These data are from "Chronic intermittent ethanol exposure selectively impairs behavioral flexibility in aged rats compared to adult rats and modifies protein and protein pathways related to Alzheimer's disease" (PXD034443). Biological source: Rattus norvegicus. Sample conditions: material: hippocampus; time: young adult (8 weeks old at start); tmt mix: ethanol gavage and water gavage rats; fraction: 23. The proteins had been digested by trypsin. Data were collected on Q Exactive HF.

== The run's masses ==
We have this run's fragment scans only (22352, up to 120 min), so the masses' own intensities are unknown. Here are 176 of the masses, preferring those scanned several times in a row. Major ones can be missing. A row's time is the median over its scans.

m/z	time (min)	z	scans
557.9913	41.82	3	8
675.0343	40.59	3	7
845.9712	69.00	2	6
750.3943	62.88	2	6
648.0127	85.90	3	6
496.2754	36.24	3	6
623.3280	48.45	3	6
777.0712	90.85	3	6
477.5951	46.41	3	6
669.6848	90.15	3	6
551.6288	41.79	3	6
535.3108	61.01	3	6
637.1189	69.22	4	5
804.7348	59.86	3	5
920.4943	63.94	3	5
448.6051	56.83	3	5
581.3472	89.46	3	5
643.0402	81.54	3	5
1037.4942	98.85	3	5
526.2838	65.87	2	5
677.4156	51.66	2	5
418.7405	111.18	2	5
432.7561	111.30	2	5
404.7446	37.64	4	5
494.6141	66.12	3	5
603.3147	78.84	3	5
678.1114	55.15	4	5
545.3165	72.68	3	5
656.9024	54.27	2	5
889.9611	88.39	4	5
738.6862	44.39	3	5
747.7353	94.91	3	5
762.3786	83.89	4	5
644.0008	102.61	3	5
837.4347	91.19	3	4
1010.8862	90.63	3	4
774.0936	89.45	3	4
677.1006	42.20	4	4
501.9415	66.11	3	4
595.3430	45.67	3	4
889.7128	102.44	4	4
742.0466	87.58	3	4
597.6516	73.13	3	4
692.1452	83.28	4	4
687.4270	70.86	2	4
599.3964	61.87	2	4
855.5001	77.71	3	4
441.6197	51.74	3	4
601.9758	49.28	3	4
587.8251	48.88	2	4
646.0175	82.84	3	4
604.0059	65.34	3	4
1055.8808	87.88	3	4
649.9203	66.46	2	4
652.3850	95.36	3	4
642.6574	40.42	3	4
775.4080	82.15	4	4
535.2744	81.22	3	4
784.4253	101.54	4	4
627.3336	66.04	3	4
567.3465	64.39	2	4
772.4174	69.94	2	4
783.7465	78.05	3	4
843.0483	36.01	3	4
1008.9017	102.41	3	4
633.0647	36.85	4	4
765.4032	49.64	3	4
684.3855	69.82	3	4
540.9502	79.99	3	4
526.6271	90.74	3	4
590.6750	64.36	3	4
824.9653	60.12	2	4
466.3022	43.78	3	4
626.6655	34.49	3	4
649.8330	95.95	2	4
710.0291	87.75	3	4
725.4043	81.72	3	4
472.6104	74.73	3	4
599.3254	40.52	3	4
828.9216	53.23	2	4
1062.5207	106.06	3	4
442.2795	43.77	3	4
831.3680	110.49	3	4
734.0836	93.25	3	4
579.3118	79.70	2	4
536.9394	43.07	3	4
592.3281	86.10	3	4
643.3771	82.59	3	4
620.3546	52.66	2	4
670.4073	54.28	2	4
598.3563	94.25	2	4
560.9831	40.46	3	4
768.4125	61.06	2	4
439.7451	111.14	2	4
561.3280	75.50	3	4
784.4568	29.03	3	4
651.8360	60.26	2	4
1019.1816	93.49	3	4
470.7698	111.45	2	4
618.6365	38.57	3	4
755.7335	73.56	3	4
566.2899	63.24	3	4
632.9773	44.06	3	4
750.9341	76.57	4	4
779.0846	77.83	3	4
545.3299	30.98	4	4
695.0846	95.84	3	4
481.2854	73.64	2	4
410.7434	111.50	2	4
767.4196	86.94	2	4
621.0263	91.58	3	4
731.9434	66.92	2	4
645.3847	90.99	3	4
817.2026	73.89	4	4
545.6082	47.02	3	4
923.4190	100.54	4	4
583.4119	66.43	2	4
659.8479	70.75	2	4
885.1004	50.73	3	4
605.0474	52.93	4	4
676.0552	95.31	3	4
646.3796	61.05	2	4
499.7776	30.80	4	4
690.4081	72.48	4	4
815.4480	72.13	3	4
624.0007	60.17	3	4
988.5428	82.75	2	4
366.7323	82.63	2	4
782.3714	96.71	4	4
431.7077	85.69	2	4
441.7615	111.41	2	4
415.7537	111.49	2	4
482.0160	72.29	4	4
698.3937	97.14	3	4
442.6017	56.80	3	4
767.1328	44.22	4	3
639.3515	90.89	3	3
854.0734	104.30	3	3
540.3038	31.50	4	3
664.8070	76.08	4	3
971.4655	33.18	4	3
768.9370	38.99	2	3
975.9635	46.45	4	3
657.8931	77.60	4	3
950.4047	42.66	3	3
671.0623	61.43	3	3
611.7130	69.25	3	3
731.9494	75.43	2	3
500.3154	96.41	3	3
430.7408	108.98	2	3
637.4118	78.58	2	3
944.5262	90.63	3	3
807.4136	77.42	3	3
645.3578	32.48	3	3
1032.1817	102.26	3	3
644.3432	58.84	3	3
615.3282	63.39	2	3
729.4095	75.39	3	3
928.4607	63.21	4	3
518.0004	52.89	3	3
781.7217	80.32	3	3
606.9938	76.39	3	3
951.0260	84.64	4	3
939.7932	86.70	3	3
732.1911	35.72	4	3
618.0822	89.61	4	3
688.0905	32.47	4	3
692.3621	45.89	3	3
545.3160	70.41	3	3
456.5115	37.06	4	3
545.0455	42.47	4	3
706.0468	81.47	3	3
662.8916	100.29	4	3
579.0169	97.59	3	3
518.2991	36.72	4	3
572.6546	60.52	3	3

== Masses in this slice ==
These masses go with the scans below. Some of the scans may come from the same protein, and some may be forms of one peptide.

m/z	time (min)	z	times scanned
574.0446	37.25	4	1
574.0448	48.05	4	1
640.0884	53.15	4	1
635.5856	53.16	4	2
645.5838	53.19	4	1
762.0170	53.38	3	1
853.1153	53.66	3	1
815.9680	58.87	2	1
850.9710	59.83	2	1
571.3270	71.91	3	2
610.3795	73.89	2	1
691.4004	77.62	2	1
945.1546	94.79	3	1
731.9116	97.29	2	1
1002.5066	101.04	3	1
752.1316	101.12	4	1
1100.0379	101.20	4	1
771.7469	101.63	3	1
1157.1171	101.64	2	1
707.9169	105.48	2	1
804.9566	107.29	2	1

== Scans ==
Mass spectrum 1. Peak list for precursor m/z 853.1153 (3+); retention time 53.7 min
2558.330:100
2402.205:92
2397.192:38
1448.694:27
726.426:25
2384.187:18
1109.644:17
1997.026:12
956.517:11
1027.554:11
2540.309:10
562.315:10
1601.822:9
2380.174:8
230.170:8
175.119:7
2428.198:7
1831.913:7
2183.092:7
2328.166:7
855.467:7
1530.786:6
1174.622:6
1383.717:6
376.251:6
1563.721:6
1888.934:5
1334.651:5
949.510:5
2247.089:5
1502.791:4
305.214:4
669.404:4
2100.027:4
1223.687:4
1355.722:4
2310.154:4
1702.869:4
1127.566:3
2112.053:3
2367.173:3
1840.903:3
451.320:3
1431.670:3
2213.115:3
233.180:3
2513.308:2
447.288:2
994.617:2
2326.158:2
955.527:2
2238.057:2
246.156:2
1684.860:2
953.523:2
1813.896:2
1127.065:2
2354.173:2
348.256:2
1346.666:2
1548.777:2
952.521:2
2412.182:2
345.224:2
Peak identities: y1+ (175.119) | y2+ (246.156) | y3+ (345.224) | y6+ (669.404) | y7+ (726.426) | y8+ (855.467) | y9+ (956.517) | y10+ (1027.554) | y11+ (1174.622) | y12+ (1334.651) | y13+ (1448.694) | y14+ (1563.721) | b1+ (376.251) | b2+ (447.288) | b3+ (562.315) | b4+ (994.617) | b5+ (1109.644) | b6+ (1223.687) | b7+ (1383.717) | b8+ (1530.786) | b9+ (1601.822) | b10+ (1702.869) | b11+ (1831.913) | b12+ (1888.934) | b14+ (2100.027) | b15+ (2213.115) | y13-NH3+ (1431.670) | b10-H2O+ (1684.860) | b11-H2O+ (1813.896) | a1+ (348.256) | a7+ (1355.722) | a8+ (1502.791) | tag ion (305.214)
Sequences that fit: {"(+304.21)-AADK(+304.21)DNC(+57.02)FATEGPNLVAR": "99%"}
From: Albumin (Alb, P02770)

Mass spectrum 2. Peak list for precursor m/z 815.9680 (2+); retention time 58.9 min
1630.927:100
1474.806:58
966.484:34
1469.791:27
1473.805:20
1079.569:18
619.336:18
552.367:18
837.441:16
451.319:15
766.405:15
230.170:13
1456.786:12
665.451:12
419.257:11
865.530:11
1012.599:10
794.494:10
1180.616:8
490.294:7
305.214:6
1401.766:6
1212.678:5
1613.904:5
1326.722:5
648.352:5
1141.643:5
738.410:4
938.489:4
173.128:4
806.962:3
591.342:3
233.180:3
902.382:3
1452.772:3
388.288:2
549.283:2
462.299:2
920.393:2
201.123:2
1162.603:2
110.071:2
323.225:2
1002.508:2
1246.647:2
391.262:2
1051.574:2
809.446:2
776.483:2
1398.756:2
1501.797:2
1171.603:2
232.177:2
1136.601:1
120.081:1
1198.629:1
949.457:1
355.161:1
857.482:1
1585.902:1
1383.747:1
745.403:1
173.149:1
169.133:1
Peak identities: y1+ (451.319) | y2+ (552.367) | y3+ (665.451) | y4+ (794.494) | y5+ (865.530) | y6+ (1012.599) | y7+ (1141.643) | y8+ (1212.678) | b1+ (419.257) | b2+ (490.294) | b3+ (619.336) | b4+ (766.405) | b5+ (837.441) | b6+ (966.484) | b7+ (1079.569) | b8+ (1180.616) | y4-H2O+ (776.483) | b6-NH3+ (949.457) | b8-H2O+ (1162.603) | a1+ (391.262) | a2+ (462.299) | a3+ (591.342) | a4+ (738.410) | a5+ (809.446) | a6+ (938.489) | a7+ (1051.574) | p-H2O++ (806.962) | p+ (1630.927) | Imm-F (120.081) | tag ion (305.214)
Sequences that fit: {"(+304.21)-NAEFAEITK(+304.21)": "99%"}
From: Albumin (Alb, P02770)

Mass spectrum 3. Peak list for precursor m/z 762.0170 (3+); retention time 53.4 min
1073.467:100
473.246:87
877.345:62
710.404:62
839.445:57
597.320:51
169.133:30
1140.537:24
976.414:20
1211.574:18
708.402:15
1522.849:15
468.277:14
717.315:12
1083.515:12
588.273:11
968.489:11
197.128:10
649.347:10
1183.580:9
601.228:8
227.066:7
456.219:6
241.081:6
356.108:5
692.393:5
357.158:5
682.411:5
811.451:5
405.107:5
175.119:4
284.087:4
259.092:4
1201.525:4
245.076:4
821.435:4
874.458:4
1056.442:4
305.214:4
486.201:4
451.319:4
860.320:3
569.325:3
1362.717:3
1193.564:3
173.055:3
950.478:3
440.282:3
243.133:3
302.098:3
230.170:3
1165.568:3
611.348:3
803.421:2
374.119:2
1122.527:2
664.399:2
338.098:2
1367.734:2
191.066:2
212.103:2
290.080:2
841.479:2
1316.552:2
Peak identities: y1+ (175.119) | y4+ (473.246) | y5+ (588.273) | y6+ (717.315) | y7+ (877.345) | y8+ (976.414) | y9+ (1073.467) | y11+ (1201.525) | y12+ (1316.552) | b1+ (468.277) | b2+ (597.320) | b3+ (710.404) | b4+ (839.445) | b5+ (968.489) | b6+ (1083.515) | b7+ (1140.537) | b8+ (1211.574) | y4-NH3+ (456.219) | y7-NH3+ (860.320) | y9-NH3+ (1056.442) | b3-H2O+ (692.393) | b4-H2O+ (821.435) | b5-H2O+ (950.478) | b7-H2O+ (1122.527) | b8-H2O+ (1193.564) | a1+ (440.282) | a2+ (569.325) | a3+ (682.411) | a4+ (811.451) | a8+ (1183.580) | int. PV-CO (169.133) | int. DG (173.055) | int. PV (197.128) | int. PN (212.103) | int. ED-H2O (227.066) | int. EE-H2O (241.081) | int. EL (243.133) | int. ED (245.076) | int. EE (259.092) | int. EDG-H2O (284.087) | int. C(+57.02)E (290.080) | int. EDG (302.098) | int. EED-H2O (356.108) | int. PVC(+57.02) (357.158) | int. EED (374.119) | int. C(+57.02)ED (405.107) | int. PVC(+57.02)E (486.201) | int. PVC(+57.02)ED (601.228) | tag ion (305.214)
Sequences that fit: {"(+304.21)-YELEEDGAPVC(+57.02)EDPNSR": "99%"}
From: Nardilysin (Nrdc, P47245)

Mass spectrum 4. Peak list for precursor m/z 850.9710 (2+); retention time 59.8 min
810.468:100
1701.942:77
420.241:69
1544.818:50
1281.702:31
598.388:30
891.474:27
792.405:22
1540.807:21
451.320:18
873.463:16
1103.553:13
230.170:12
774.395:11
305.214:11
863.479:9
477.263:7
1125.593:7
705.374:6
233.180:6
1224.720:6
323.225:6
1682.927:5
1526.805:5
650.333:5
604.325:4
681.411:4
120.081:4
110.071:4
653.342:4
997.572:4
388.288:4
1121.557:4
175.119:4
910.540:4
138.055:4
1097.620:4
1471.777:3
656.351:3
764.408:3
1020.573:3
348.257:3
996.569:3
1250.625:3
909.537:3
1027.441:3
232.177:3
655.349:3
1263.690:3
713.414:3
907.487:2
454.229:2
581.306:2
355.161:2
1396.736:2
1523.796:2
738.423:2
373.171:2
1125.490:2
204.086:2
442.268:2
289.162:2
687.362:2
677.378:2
Peak identities: y1+ (451.320) | y2+ (598.388) | y3+ (713.414) | y4+ (810.468) | y5+ (909.537) | y6+ (996.569) | y7+ (1097.620) | y9+ (1281.702) | b1+ (420.241) | b3+ (604.325) | b4+ (705.374) | b5+ (792.405) | b6+ (891.474) | b8+ (1103.553) | b9+ (1250.625) | y9-H2O+ (1263.690) | b4-H2O+ (687.362) | b5-H2O+ (774.395) | b6-H2O+ (873.463) | a4+ (677.378) | a5+ (764.408) | a6+ (863.479) | int. PSTS (373.171) | Imm-F (120.081) | tag ion (305.214) | y6+ isotope (997.572)
Sequences that fit: {"(+304.21)-DPSTSVPDFK(+304.21)": "99%"}
From: Protein phosphatase 6, regulatory subunit 1 (Ppp6r1, A0ABK0LTU6)

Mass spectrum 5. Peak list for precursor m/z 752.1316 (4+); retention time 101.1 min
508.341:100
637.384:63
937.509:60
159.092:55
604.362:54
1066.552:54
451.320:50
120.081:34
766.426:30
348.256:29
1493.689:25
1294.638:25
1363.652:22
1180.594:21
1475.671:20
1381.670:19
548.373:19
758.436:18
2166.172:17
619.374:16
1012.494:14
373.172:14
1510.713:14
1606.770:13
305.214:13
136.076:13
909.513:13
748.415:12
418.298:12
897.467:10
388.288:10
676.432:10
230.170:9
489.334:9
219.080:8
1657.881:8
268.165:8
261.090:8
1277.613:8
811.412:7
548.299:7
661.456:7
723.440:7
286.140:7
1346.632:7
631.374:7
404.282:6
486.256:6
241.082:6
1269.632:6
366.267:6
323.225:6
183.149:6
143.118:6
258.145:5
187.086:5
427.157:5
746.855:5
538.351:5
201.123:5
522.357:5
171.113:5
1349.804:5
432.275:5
Peak identities: y1+ (451.320) | y2+ (508.341) | y3+ (637.384) | y4+ (766.426) | y5+ (897.467) | y6+ (1012.494) | y9+ (1269.632) | b1+ (418.298) | b2+ (489.334) | b3+ (604.362) | b5+ (937.509) | b6+ (1066.552) | b7+ (1180.594) | b8+ (1294.638) | b9+ (1381.670) | b10+ (1510.713) | y3-H2O+ (619.374) | y4-H2O+ (748.415) | b8-NH3+ (1277.613) | b9-H2O+ (1363.652) | b10-NH3+ (1493.689) | b11-NH3+ (1606.770) | a5+ (909.513) | int. GL-CO (143.118) | int. GL (171.113) | int. LS (201.123) | int. LSG (258.145) | int. ME (261.090) | int. GLD (286.140) | int. SGLD (373.172) | Imm-F (120.081) | Imm-W (159.092) | tag ion (305.214)
Sequences that fit: {"(+304.21)-LADFWENNSEILSGLDMEEGK(+304.21)": "99%"}
From: Transport and golgi organization 2 homolog (Tango2, A0A8I6G5G3)

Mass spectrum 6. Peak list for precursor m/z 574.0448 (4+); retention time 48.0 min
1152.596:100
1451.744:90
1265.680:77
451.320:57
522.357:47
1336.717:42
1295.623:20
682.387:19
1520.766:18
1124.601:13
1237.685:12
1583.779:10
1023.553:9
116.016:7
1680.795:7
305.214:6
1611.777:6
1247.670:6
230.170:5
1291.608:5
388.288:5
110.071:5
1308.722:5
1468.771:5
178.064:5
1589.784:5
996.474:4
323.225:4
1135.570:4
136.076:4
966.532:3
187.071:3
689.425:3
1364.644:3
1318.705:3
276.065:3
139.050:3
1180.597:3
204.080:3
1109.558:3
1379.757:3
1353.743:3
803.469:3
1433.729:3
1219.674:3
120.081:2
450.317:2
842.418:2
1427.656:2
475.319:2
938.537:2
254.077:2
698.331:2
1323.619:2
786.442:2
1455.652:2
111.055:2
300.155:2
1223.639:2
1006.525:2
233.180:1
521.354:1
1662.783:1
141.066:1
Peak identities: y1+ (451.320) | y2+ (522.357) | y3+ (682.387) | y4+ (842.418) | b3+ (689.425) | b4+ (803.469) | b5+ (966.532) | b6+ (1023.553) | b7+ (1152.596) | b8+ (1265.680) | b9+ (1336.717) | b10+ (1451.744) | b11+ (1611.777) | b4-NH3+ (786.442) | b6-NH3+ (1006.525) | b7-NH3+ (1135.570) | b8-H2O+ (1247.670) | b9-H2O+ (1318.705) | b10-H2O+ (1433.729) | a5+ (938.537) | a7+ (1124.601) | a8+ (1237.685) | a9+ (1308.722) | a11+ (1583.779) | int. GE (187.071) | int. DC(+57.02) (276.065) | int. GEL (300.155) | Imm-Y (136.076) | tag ion (305.214)
Sequences that fit: {"(+304.21)-LRDNYGELADC(+57.02)C(+57.02)AK(+304.21)": "99%"}
From: Albumin (Alb, P02770)

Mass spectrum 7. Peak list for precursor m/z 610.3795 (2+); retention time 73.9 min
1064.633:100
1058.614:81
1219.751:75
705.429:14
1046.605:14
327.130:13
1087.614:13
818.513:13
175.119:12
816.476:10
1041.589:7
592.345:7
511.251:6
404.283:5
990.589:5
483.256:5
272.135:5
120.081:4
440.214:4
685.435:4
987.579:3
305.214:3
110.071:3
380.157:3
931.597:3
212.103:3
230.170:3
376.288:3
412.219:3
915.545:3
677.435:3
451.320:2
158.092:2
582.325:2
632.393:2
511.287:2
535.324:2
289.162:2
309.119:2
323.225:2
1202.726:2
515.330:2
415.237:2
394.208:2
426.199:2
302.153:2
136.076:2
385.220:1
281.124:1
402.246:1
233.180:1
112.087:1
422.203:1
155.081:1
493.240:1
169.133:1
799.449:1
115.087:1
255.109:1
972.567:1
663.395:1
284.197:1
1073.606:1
Peak identities: y1+ (175.119) | y2+ (289.162) | y3+ (402.246) | y4+ (515.330) | y6+ (685.435) | y7+ (816.476) | b1+ (404.283) | b2+ (535.324) | b3+ (592.345) | b4+ (705.429) | b5+ (818.513) | b6+ (931.597) | y1-NH3+ (158.092) | y2-NH3+ (272.135) | y3-NH3+ (385.220) | y7-NH3+ (799.449) | a1+ (376.288) | a4+ (677.435) | p+ (1219.751) | Imm-R-NH3 (112.087) | tag ion (305.214)
Sequences that fit: {"(+304.21)-VMGILINR": "99%"}
From: Protein phosphatase 6, regulatory subunit 1 (Ppp6r1, A0ABK0LTU6)

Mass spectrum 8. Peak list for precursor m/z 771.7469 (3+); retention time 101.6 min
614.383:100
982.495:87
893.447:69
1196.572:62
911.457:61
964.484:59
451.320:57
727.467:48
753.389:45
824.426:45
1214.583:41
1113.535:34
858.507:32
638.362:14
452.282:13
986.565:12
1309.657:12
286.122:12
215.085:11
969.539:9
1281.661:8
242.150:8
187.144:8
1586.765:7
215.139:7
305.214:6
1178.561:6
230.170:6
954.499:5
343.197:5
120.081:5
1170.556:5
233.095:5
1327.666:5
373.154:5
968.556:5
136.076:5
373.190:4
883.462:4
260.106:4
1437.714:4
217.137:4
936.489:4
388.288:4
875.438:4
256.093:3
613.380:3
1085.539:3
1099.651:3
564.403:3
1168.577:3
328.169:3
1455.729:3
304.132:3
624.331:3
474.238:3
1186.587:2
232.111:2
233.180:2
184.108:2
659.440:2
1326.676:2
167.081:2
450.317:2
Peak identities: y1+ (451.320) | y2+ (614.383) | y3+ (727.467) | y4+ (858.507) | y5+ (986.565) | y6+ (1099.651) | b1+ (452.282) | b2+ (638.362) | b3+ (753.389) | b4+ (824.426) | b5+ (911.457) | b6+ (982.495) | b7+ (1113.535) | b8+ (1214.583) | b9+ (1327.666) | b10+ (1455.729) | b11+ (1586.765) | y5-NH3+ (969.539) | b5-H2O+ (893.447) | b6-H2O+ (964.484) | b8-H2O+ (1196.572) | b9-H2O+ (1309.657) | b10-H2O+ (1437.714) | a5+ (883.462) | a6+ (954.499) | a7+ (1085.539) | a8+ (1186.587) | int. TL-CO (187.144) | int. MT-H2O (215.085) | int. TL (215.139) | int. QM-CO (232.111) | int. MT (233.095) | int. LQ (242.150) | int. QM (260.106) | int. AMT-H2O (286.122) | int. AMT (304.132) | int. TLQ (343.197) | int. LQM (373.190) | int. MTLQ (474.238) | Imm-F (120.081) | Imm-Y (136.076) | tag ion (305.214)
Sequences that fit: {"(+304.21)-FWDASAMTLQMLYK(+304.21)": "99%"}
From: Syntaxin binding protein 5L (Stxbp5l, D3ZU84)

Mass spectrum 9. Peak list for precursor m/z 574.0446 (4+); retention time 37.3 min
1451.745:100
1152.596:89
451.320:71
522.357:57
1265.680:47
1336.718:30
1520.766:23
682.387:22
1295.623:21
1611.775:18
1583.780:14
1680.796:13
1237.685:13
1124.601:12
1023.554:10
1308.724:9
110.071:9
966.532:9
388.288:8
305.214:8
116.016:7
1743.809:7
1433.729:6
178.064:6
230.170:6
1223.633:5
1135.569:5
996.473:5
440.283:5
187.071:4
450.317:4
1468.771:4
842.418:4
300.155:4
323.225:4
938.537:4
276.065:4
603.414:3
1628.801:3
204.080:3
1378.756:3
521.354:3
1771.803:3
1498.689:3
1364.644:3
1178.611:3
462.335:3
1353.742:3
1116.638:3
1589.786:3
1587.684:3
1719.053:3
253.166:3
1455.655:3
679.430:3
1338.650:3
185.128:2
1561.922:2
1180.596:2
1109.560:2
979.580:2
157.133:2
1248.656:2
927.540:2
The same precursor as scan 6, but 11 min earlier. Recurring here: scan 6's b8+, b9+, b10+, b11+, y1+, y2+, y3+ and y4+.
Peak identities: y1+ (451.320) | y2+ (522.357) | y3+ (682.387) | y4+ (842.418) | b5+ (966.532) | b6+ (1023.554) | b7+ (1152.596) | b8+ (1265.680) | b9+ (1336.718) | b10+ (1451.745) | b11+ (1611.775) | b12+ (1771.803) | y2-NH3++ (253.166) | b7-NH3+ (1135.569) | b8-NH3+ (1248.656) | b10-H2O+ (1433.729) | a5+ (938.537) | a7+ (1124.601) | a8+ (1237.685) | a9+ (1308.724) | a11+ (1583.780) | a12+ (1743.809) | int. LA-CO (157.133) | int. LA (185.128) | int. GE (187.071) | int. DC(+57.02) (276.065) | int. GEL (300.155) | tag ion (305.214)
Sequences that fit: {"(+304.21)-LRDNYGELADC(+57.02)C(+57.02)AK(+304.21)": "99%"}
From: Albumin (Alb, P02770)

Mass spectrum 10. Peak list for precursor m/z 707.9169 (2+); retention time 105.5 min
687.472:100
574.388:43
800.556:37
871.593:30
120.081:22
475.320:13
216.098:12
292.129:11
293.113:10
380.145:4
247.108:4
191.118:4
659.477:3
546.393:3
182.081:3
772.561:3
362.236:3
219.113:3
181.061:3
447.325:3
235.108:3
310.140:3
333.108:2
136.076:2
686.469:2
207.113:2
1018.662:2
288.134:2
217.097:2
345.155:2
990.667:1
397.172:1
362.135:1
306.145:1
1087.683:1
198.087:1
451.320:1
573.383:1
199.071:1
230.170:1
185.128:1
Peak identities: y1+ (182.081) | y2+ (310.140) | y3+ (397.172) | b1+ (362.236) | b2+ (475.320) | b3+ (574.388) | b4+ (687.472) | b5+ (800.556) | b6+ (871.593) | b7+ (1018.662) | y2-H2O+ (292.129) | y2-NH3+ (293.113) | y3-NH3+ (380.145) | b8-H2O+ (1087.683) | a2+ (447.325) | a3+ (546.393) | a4+ (659.477) | a5+ (772.561) | a7+ (990.667) | int. IA (185.128) | int. AF-CO (191.118) | int. SQ-H2O (198.087) | int. FS-CO (207.113) | int. SQ (216.098) | int. FS-H2O (217.097) | int. AF (219.113) | int. FS (235.108) | int. AFS-H2O (288.134) | int. AFS (306.145) | Imm-F (120.081) | Imm-Y (136.076)
Sequences that fit: {"(+304.21)-GLVLIAFSQY": "99%"}
From: Albumin (Alb, P02770)

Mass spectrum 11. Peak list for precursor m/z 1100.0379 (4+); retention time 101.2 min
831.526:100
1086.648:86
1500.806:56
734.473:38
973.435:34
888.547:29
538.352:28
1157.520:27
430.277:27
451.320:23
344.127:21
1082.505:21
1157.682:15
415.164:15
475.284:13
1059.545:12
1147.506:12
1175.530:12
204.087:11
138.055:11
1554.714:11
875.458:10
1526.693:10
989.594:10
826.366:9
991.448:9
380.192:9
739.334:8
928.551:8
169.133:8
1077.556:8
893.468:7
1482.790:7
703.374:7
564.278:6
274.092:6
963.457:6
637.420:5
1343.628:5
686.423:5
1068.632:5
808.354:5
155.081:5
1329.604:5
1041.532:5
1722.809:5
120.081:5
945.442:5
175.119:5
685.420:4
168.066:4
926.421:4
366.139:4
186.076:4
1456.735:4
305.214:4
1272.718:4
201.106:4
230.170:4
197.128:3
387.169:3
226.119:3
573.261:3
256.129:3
Peak identities: y1+ (451.320) | y2+ (538.352) | y3+ (637.420) | y4+ (734.473) | y5+ (831.526) | y6+ (888.547) | y7+ (989.594) | y8+ (1086.648) | y9+ (1157.682) | y10+ (1272.718) | y12+ (1500.806) | b2+ (573.261) | b6+ (991.448) | b8+ (1175.530) | b10+ (1329.604) | b12+ (1554.714) | y8-H2O+ (1068.632) | y12-H2O+ (1482.790) | b2-H3PO4+ (475.284) | b4-H2O+ (739.334) | b5-H2O+ (826.366) | b6-H3PO4+ (893.468) | b6-H2O+ (973.435) | b8-H3PO4+ (1077.556) | b8-H2O+ (1157.520) | b12-H3PO4+ (1456.735) | int. PG (155.081) | int. PV-CO (169.133) | int. PV (197.128) | int. PQ (226.119) | int. PTG (256.129) | int. PMD (344.127) | int. PGPQ (380.192) | int. PMDA (415.164) | int. PSPGPQ (564.278) | Imm-F (120.081) | tag ion (305.214)
Sequences that fit: {"(+304.21)-TS(+79.97)PSSFPSPGPQPSGPSWTATFDPVPMDAPTGPPVSK(+304.21)": "85%", "(+304.21)-T(+79.97)SPSSFPSPGPQPSGPSWTATFDPVPMDAPTGPPVSK(+304.21)": "5%"}
The peaks do not settle the modification site.
From: Protein phosphatase 6, regulatory subunit 1 (Ppp6r1, A0ABK0LTU6)

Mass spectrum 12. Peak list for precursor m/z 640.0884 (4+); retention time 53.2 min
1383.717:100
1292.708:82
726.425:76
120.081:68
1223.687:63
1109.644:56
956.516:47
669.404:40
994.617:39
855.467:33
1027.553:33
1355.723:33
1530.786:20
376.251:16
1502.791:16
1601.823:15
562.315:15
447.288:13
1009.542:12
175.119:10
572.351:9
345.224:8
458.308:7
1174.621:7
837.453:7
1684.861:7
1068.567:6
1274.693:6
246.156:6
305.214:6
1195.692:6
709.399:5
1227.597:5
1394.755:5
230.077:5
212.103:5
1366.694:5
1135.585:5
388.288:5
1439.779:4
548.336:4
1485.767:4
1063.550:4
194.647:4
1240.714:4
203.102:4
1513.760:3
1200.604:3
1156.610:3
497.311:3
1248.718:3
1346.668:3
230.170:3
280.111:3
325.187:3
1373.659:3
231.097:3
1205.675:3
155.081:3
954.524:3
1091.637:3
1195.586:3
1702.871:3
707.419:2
The same neutral mass as scan 1, in a different charge state. Shared peaks include scan 1's y2+, y3+, y6+, y7+, y8+, y9+, y10+ and y11+.
Peak identities: y1+ (175.119) | y2+ (246.156) | y3+ (345.224) | y4+ (458.308) | y5+ (572.351) | y6+ (669.404) | y7+ (726.425) | y8+ (855.467) | y9+ (956.516) | y10+ (1027.553) | y11+ (1174.621) | b1+ (376.251) | b2+ (447.288) | b3+ (562.315) | b4+ (994.617) | b5+ (1109.644) | b6+ (1223.687) | b7+ (1383.717) | b8+ (1530.786) | b9+ (1601.823) | b10+ (1702.871) | y7-NH3+ (709.399) | y8-H2O+ (837.453) | y10-H2O+ (1009.542) | b5-H2O+ (1091.637) | b6-H2O+ (1205.675) | b7-NH3+ (1366.694) | b8-NH3+ (1513.760) | b10-H2O+ (1684.861) | a6+ (1195.692) | a7+ (1355.723) | a8+ (1502.791) | int. GP (155.081) | int. TE-CO (203.102) | int. PN (212.103) | int. DN (230.077) | int. TE (231.097) | int. PNL (325.187) | int. DK(+304.21) (548.336) | Imm-F (120.081) | tag ion (305.214)
Sequences that fit: {"(+304.21)-AADK(+304.21)DNC(+57.02)FATEGPNLVAR": "99%"}
From: Albumin (Alb, P02770)

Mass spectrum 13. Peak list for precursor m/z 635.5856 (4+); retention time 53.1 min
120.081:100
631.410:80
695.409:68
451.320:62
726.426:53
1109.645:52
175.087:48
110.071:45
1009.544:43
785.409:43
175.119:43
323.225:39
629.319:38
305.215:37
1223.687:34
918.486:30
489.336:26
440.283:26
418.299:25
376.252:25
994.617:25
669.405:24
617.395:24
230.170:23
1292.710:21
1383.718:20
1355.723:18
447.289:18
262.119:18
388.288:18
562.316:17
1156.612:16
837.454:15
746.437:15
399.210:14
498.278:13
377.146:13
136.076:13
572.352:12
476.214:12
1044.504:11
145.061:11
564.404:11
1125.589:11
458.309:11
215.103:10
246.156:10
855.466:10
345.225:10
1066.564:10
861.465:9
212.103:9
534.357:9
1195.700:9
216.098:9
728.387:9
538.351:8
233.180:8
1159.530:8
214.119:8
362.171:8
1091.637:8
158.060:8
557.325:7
Relative to scan 1, the neutral mass is about 18.01 Da lighter. Shared peaks include scan 1's b6+, b7+, y1+, y2+, y3+, y6+, y7+ and y8+. Shifted by that mass: that scan's y10+ to 1009.544, y11+ to 1156.612.
Peak identities: y1+ (175.119) | y2+ (246.156) | y3+ (345.225) | y4+ (458.309) | y5+ (572.352) | y6+ (669.405) | y7+ (726.426) | y8+ (855.466) | y10+ (1009.544) | y11+ (1156.612) | b1+ (376.252) | b2+ (447.289) | b3+ (562.316) | b4+ (994.617) | b5+ (1109.645) | b6+ (1223.687) | b7+ (1383.718) | y8-H2O+ (837.454) | b5-H2O+ (1091.637) | a6+ (1195.700) | a7+ (1355.723) | Imm-F (120.081) | tag ion (305.215)
Sequences that fit: {"(+304.21)-AADK(+304.21)DNC(+57.02)FAT(-18.01)EGPNLVAR": "80%", "(+304.21)-AADK(+304.21)DNC(+57.02)FATE(-18.01)GPNLVAR": "10%"}
The peaks do not settle the modification site.
From: Albumin (Alb, P02770)

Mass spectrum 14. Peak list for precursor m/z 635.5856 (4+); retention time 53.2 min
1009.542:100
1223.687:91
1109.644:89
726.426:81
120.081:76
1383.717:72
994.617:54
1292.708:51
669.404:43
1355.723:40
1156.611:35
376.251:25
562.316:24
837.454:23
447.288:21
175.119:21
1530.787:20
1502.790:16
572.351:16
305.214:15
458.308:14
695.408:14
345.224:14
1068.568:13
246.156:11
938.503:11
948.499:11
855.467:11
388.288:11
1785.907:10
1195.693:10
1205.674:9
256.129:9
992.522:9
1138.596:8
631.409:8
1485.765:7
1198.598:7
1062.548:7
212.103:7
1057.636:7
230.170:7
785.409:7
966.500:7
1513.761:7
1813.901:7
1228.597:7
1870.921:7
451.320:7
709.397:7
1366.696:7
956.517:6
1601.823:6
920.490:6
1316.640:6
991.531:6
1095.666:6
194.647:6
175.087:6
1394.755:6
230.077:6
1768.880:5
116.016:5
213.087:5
Compared with scan 1, this peptide measures about 18.01 Da lighter. The peaks in common include scan 1's b8+, b9+, y1+, y2+, y3+, y6+, y7+ and y8+. Moved by the same mass: scan 1's b11+ to 1813.901, b12+ to 1870.921, y9+ to 938.503, y10+ to 1009.542, y11+ to 1156.611.
Peak identities: y1+ (175.119) | y2+ (246.156) | y3+ (345.224) | y4+ (458.308) | y5+ (572.351) | y6+ (669.404) | y7+ (726.426) | y8+ (855.467) | y9+ (938.503) | y10+ (1009.542) | y11+ (1156.611) | y12+ (1316.640) | b1+ (376.251) | b2+ (447.288) | b3+ (562.316) | b4+ (994.617) | b5+ (1109.644) | b6+ (1223.687) | b7+ (1383.717) | b8+ (1530.787) | b9+ (1601.823) | b11+ (1813.901) | b12+ (1870.921) | y7-NH3+ (709.397) | y8-H2O+ (837.454) | y9-H2O+ (920.490) | y10-H2O+ (991.531) | y10-NH3+ (992.522) | y11-H2O+ (1138.596) | b6-H2O+ (1205.674) | b7-NH3+ (1366.696) | b8-NH3+ (1513.761) | a6+ (1195.693) | a7+ (1355.723) | a8+ (1502.790) | a11+ (1785.907) | int. PN (212.103) | int. T(-18.01)E (213.087) | int. DN (230.077) | Imm-F (120.081) | tag ion (305.214)
Sequences that fit: {"(+304.21)-AADK(+304.21)DNC(+57.02)FAT(-18.01)EGPNLVAR": "85%", "(+304.21)-AADK(+304.21)DNC(+57.02)FATE(-18.01)GPNLVAR": "5%"}
The peaks do not settle the modification site.
From: Albumin (Alb, P02770)

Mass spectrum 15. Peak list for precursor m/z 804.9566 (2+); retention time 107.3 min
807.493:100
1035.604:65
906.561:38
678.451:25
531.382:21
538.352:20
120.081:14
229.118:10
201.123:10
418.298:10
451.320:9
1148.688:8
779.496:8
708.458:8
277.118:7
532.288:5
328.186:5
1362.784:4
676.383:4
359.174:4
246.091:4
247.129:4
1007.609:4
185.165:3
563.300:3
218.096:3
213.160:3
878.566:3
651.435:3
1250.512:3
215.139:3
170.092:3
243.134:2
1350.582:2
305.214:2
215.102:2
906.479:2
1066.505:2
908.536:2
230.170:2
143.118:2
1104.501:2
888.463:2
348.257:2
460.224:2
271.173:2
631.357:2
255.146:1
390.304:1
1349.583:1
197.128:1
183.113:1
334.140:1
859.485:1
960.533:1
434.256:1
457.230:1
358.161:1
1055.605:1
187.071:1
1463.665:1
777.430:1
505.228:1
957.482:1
Peak identities: y2+ (247.129) | b1+ (418.298) | b2+ (531.382) | b3+ (678.451) | b4+ (807.493) | b5+ (906.561) | b6+ (1035.604) | b7+ (1148.688) | b9+ (1362.784) | y2-H2O+ (229.118) | a1+ (390.304) | a4+ (779.496) | a5+ (878.566) | a6+ (1007.609) | int. LV-CO (185.165) | int. LV (213.160) | int. VD (215.102) | int. EL-CO (215.139) | int. EL (243.134) | int. FE (277.118) | int. LVD (328.186) | int. EVE (358.161) | int. ELVD (457.230) | int. FEVE (505.228) | Imm-F (120.081) | tag ion (305.214)
Sequences that fit: {"(+304.21)-LIFEVELVDID": "99%"}
From: peptidylprolyl isomerase (Fkbp3, A6HBS9)

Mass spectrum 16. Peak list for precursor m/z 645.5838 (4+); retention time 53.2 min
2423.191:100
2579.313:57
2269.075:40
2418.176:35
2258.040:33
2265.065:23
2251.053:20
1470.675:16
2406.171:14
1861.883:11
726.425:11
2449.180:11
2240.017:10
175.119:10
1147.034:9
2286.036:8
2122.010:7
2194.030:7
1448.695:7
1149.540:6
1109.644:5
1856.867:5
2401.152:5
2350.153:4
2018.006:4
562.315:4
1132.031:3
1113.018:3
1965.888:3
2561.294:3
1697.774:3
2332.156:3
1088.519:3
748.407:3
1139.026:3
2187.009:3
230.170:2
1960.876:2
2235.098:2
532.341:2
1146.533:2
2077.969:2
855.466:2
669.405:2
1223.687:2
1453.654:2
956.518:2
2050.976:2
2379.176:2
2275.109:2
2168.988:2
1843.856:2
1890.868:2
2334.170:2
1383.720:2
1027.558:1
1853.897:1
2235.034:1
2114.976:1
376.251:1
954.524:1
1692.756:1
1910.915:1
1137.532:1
Peak identities: none made
Sequences that fit: no reliable match

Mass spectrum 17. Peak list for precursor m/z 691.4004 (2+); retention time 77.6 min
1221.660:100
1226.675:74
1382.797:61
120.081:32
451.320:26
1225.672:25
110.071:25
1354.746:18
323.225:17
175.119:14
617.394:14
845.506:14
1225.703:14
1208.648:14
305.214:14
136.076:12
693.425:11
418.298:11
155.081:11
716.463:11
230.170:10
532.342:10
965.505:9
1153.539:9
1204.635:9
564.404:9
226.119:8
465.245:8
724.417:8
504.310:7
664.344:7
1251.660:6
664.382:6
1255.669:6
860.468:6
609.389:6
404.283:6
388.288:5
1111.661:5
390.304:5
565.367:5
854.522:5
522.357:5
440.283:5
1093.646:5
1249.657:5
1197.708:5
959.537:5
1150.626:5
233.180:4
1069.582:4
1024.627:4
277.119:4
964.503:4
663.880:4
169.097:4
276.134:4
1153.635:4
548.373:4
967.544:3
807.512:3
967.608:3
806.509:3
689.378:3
Peak identities: y1+ (175.119) | y5+ (689.378) | y7+ (964.503) | b1+ (418.298) | b2+ (565.367) | b3+ (693.425) | b4+ (806.509) | a1+ (390.304) | Imm-F (120.081) | tag ion (305.214)
Sequences that fit: {"(+304.21)-IFQLC(+57.02)LQR": "90%"}
From: Acyl-CoA dehydrogenase family, member 10 (Acad10, A0ABZ3NNP8)
Apparently also in the isolation window: (+304.21)-QALVEFENIDSAK(+304.21) (3+), giving y1+ (451.320) | b2+ (504.310) | y2+ (522.357) | y3+ (609.389) | b3+ (617.394) | b4+ (716.463) | y4+ (724.417) | b5+ (845.506)

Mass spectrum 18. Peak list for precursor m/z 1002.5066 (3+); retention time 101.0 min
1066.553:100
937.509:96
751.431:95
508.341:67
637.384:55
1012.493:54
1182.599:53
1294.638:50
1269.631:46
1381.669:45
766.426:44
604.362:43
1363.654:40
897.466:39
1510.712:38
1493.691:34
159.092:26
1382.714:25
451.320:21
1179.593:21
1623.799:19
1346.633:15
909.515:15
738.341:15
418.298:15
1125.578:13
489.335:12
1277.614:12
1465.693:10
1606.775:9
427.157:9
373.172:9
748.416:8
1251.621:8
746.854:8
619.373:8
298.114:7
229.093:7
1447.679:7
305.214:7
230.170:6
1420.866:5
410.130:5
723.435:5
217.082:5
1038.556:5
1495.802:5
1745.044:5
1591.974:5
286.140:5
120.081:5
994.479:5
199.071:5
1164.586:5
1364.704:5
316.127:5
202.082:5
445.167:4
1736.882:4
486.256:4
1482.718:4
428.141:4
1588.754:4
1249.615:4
Same neutral mass as scan 5, in a different charge state and at about the same time. Recurring here: that scan's b10+, y1+, y2+, y3+, y4+, y5+, y6+ and y9+.
Peak identities: y1+ (451.320) | y2+ (508.341) | y3+ (637.384) | y4+ (766.426) | y5+ (897.466) | y6+ (1012.493) | y7+ (1125.578) | y8+ (1182.599) | y9+ (1269.631) | y10+ (1382.714) | y11+ (1495.802) | b1+ (418.298) | b2+ (489.335) | b3+ (604.362) | b4+ (751.431) | b5+ (937.509) | b6+ (1066.553) | b8+ (1294.638) | b9+ (1381.669) | b10+ (1510.712) | b11+ (1623.799) | b12+ (1736.882) | y3-H2O+ (619.373) | y4-H2O+ (748.416) | y6-H2O+ (994.479) | y8-H2O+ (1164.586) | y9-H2O+ (1251.621) | y10-H2O+ (1364.704) | b8-NH3+ (1277.614) | b9-H2O+ (1363.654) | b10-NH3+ (1493.691) | b11-NH3+ (1606.775) | a4+ (723.435) | a5+ (909.515) | a6+ (1038.556) | a10+ (1482.718) | int. SE-H2O (199.071) | int. NS (202.082) | int. SE (217.082) | int. NN (229.093) | int. GLD (286.140) | int. WE (316.127) | int. SGLD (373.172) | int. ENNS (445.167) | Imm-F (120.081) | Imm-W (159.092) | tag ion (305.214)
Sequences that fit: {"(+304.21)-LADFWENNSEILSGLDMEEGK(+304.21)": "99%"}
From: Transport and golgi organization 2 homolog (Tango2, A0A8I6G5G3)

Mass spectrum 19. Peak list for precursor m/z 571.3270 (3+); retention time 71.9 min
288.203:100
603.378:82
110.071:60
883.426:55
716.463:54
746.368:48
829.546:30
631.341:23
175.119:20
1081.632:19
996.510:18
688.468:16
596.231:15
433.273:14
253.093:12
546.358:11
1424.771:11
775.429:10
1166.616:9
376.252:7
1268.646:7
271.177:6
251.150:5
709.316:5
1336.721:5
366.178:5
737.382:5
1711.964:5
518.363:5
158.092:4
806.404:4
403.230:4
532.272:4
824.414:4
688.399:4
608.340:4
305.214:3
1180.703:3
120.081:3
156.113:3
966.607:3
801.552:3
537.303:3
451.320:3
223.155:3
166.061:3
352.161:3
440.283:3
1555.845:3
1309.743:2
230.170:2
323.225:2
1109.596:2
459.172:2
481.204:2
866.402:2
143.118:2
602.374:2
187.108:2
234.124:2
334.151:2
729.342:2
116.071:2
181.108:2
Peak identities: y1+ (175.119) | y2+ (288.203) | y3+ (403.230) | y4+ (532.272) | y5+ (631.341) | y6+ (746.368) | y7+ (883.426) | y8+ (996.510) | y9+ (1109.596) | y10+ (1166.616) | y12+ (1336.721) | b1+ (376.252) | b2+ (433.273) | b3+ (546.358) | b4+ (603.378) | b5+ (716.463) | b6+ (829.546) | b7+ (966.607) | b8+ (1081.632) | b9+ (1180.703) | b10+ (1309.743) | b11+ (1424.771) | y1-NH3+ (158.092) | y2-NH3+ (271.177) | y6-NH3+ (729.342) | y7-NH3+ (866.402) | a3+ (518.363) | a5+ (688.468) | a6+ (801.552) | p+ (1711.964) | int. LH-CO (223.155) | int. LH (251.150) | int. HD (253.093) | int. HDV (352.161) | int. LHD (366.178) | int. DVED (459.172) | int. HDVE (481.204) | Imm-H (110.071) | tag ion (305.214)
Sequences that fit: {"(+304.21)-AGLGILHDVEDIR": "99%"}
From: tRNA N6-adenosine threonylcarbamoyltransferase, mitochondrial (Osgepl1, Q4V7F3)

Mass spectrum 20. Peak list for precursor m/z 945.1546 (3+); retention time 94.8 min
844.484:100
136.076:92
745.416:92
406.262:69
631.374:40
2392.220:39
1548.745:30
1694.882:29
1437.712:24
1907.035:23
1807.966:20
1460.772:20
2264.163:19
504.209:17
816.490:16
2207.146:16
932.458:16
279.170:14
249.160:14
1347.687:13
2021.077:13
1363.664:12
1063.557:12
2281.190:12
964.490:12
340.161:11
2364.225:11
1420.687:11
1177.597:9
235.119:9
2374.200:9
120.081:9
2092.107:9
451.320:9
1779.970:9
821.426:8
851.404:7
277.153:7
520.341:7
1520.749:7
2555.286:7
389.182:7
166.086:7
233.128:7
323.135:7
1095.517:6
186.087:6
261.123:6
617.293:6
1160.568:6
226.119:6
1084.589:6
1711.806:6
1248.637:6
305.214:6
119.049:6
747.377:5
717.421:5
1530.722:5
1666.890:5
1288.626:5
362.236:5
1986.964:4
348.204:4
Peak identities: y1+ (166.086) | y2+ (279.170) | b1+ (406.262) | b3+ (631.374) | b4+ (745.416) | b5+ (844.484) | b9+ (1347.687) | b10+ (1460.772) | b12+ (1694.882) | b13+ (1807.966) | b14+ (1907.035) | b15+ (2021.077) | b16+ (2092.107) | b17+ (2207.146) | b18+ (2264.163) | b19+ (2392.220) | b20+ (2555.286) | b19-H2O+ (2374.200) | a4+ (717.421) | a5+ (816.490) | a12+ (1666.890) | a13+ (1779.970) | a19+ (2364.225) | int. NA (186.087) | int. PQ (226.119) | int. PY-CO (233.128) | int. PH (235.119) | int. YL-CO (249.160) | int. PY (261.123) | int. YL (277.153) | int. PQN (340.161) | int. LPH (348.204) | int. PYQ (389.182) | int. PYQD (504.209) | int. PYQDL (617.293) | Imm-F (120.081) | Imm-Y (136.076) | tag ion (305.214)
Sequences that fit: {"(+304.21)-TPQNVPYQDLPHLVNADGQYLF": "99%"}
From: Monoglyceride lipase (Mgll, Q8R431)

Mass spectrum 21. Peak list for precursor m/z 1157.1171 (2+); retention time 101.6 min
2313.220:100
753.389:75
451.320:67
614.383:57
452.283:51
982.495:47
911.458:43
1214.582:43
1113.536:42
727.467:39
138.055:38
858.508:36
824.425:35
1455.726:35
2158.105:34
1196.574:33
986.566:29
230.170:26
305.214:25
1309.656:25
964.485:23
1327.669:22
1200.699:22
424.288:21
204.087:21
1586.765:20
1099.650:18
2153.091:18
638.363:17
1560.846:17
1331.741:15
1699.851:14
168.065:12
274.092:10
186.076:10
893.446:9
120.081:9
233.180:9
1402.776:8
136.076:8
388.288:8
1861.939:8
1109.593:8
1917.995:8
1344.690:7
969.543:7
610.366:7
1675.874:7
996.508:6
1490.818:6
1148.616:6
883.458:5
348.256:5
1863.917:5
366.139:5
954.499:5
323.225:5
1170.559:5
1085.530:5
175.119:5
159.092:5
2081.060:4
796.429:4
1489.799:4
Same neutral mass as scan 8, in a different charge state and at about the same time. Recurring here: scan 8's b10+, b11+, y1+, y2+, y3+, y4+, y5+ and y6+.
Peak identities: y1+ (451.320) | y2+ (614.383) | y3+ (727.467) | y4+ (858.508) | y5+ (986.566) | y6+ (1099.650) | y7+ (1200.699) | y8+ (1331.741) | y9+ (1402.776) | y10+ (1489.799) | y11+ (1560.846) | y12+ (1675.874) | y13+ (1861.939) | b1+ (452.283) | b2+ (638.363) | b3+ (753.389) | b4+ (824.425) | b5+ (911.458) | b6+ (982.495) | b7+ (1113.536) | b8+ (1214.582) | b9+ (1327.669) | b10+ (1455.726) | b11+ (1586.765) | b12+ (1699.851) | y5-NH3+ (969.543) | b5-H2O+ (893.446) | b6-H2O+ (964.485) | b8-H2O+ (1196.574) | b9-H2O+ (1309.656) | a1+ (424.288) | a2+ (610.366) | a4+ (796.429) | a5+ (883.458) | a6+ (954.499) | p+ (2313.220) | Imm-F (120.081) | Imm-Y (136.076) | Imm-W (159.092) | tag ion (305.214)
Sequences that fit: {"(+304.21)-FWDASAMTLQMLYK(+304.21)": "99%"}
From: Syntaxin binding protein 5L (Stxbp5l, D3ZU84)

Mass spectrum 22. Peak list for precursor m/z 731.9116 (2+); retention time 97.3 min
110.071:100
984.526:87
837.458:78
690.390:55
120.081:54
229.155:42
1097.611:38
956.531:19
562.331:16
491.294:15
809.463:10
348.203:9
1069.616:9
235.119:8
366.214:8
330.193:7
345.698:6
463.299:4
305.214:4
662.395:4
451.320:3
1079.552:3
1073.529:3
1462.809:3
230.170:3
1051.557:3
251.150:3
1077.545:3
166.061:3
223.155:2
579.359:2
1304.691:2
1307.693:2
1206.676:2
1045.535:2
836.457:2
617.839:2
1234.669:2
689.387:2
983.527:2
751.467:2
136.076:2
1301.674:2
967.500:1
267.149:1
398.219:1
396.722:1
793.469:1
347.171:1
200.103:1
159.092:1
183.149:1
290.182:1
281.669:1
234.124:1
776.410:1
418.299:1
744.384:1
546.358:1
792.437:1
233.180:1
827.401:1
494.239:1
Peak identities: y2+ (229.155) | y3+ (366.214) | b1+ (491.294) | b2+ (562.331) | b3+ (690.390) | b4+ (837.458) | b5+ (984.526) | b6+ (1097.611) | b7+ (1234.669) | b7++ (617.839) | y3-H2O+ (348.203) | b5-NH3+ (967.500) | a1+ (463.299) | a3+ (662.395) | a4+ (809.463) | a5+ (956.531) | a6+ (1069.616) | a7+ (1206.676) | p+ (1462.809) | int. AQ (200.103) | int. IH-CO (223.155) | int. HP (235.119) | int. IH (251.150) | int. AQF (347.171) | int. FIH (398.219) | int. AQFF (494.239) | Imm-H (110.071) | Imm-F (120.081) | Imm-W (159.092) | tag ion (305.214)
Sequences that fit: {"(+304.21)-WAQFFIHPL": "99%"}
From: Nardilysin (Nrdc, P47245)

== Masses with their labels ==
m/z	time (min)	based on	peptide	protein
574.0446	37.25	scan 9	(+304.21)-LRDNYGELADC(+57.02)C(+57.02)AK(+304.21)	Alb
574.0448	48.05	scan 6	(+304.21)-LRDNYGELADC(+57.02)C(+57.02)AK(+304.21)	Alb
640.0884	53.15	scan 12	(+304.21)-AADK(+304.21)DNC(+57.02)FATEGPNLVAR	Alb
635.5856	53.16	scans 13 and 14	(+304.21)-AADK(+304.21)DNC(+57.02)FAT(-18.01)EGPNLVAR (site uncertain)	Alb
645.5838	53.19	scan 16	no label	-
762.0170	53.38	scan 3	(+304.21)-YELEEDGAPVC(+57.02)EDPNSR	Nrdc
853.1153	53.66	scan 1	(+304.21)-AADK(+304.21)DNC(+57.02)FATEGPNLVAR	Alb
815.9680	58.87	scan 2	(+304.21)-NAEFAEITK(+304.21)	Alb
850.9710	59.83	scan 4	(+304.21)-DPSTSVPDFK(+304.21)	Ppp6r1
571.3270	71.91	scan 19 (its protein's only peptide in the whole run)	(+304.21)-AGLGILHDVEDIR	Osgepl1 (rests on one peptide)
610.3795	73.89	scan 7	(+304.21)-VMGILINR	Ppp6r1
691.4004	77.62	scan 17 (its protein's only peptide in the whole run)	(+304.21)-IFQLC(+57.02)LQR	Acad10 (rests on one peptide)
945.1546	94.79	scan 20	(+304.21)-TPQNVPYQDLPHLVNADGQYLF	Mgll
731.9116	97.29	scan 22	(+304.21)-WAQFFIHPL	Nrdc
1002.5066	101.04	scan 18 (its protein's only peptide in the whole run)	(+304.21)-LADFWENNSEILSGLDMEEGK(+304.21)	Tango2 (rests on one peptide)
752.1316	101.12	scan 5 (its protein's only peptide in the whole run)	(+304.21)-LADFWENNSEILSGLDMEEGK(+304.21)	Tango2 (rests on one peptide)
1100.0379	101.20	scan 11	(+304.21)-TS(+79.97)PSSFPSPGPQPSGPSWTATFDPVPMDAPTGPPVSK(+304.21) (site uncertain)	Ppp6r1
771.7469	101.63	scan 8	(+304.21)-FWDASAMTLQMLYK(+304.21)	Stxbp5l
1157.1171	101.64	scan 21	(+304.21)-FWDASAMTLQMLYK(+304.21)	Stxbp5l
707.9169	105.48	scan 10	(+304.21)-GLVLIAFSQY	Alb
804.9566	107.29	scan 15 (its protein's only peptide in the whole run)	(+304.21)-LIFEVELVDID	Fkbp3 (rests on one peptide)

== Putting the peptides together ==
- Scans 1, 2, 6, 9, 10, 12, 13 and 14: 4 peptides of Albumin (Alb, P02770). These scans cover residues 45-54, 104-117, 249-257 and 585-602 of its 608 residues.
- Scans 3 and 22: 2 peptides of Nardilysin (Nrdc, P47245). These scans cover residues 301-309 and 1104-1120 of its 1161 residues.
- Scans 4, 7 and 11: 3 peptides of Protein phosphatase 6, regulatory subunit 1 (Ppp6r1, A0ABK0LTU6). These scans cover residues 154-161, 719-755 and 832-841 of its 886 residues.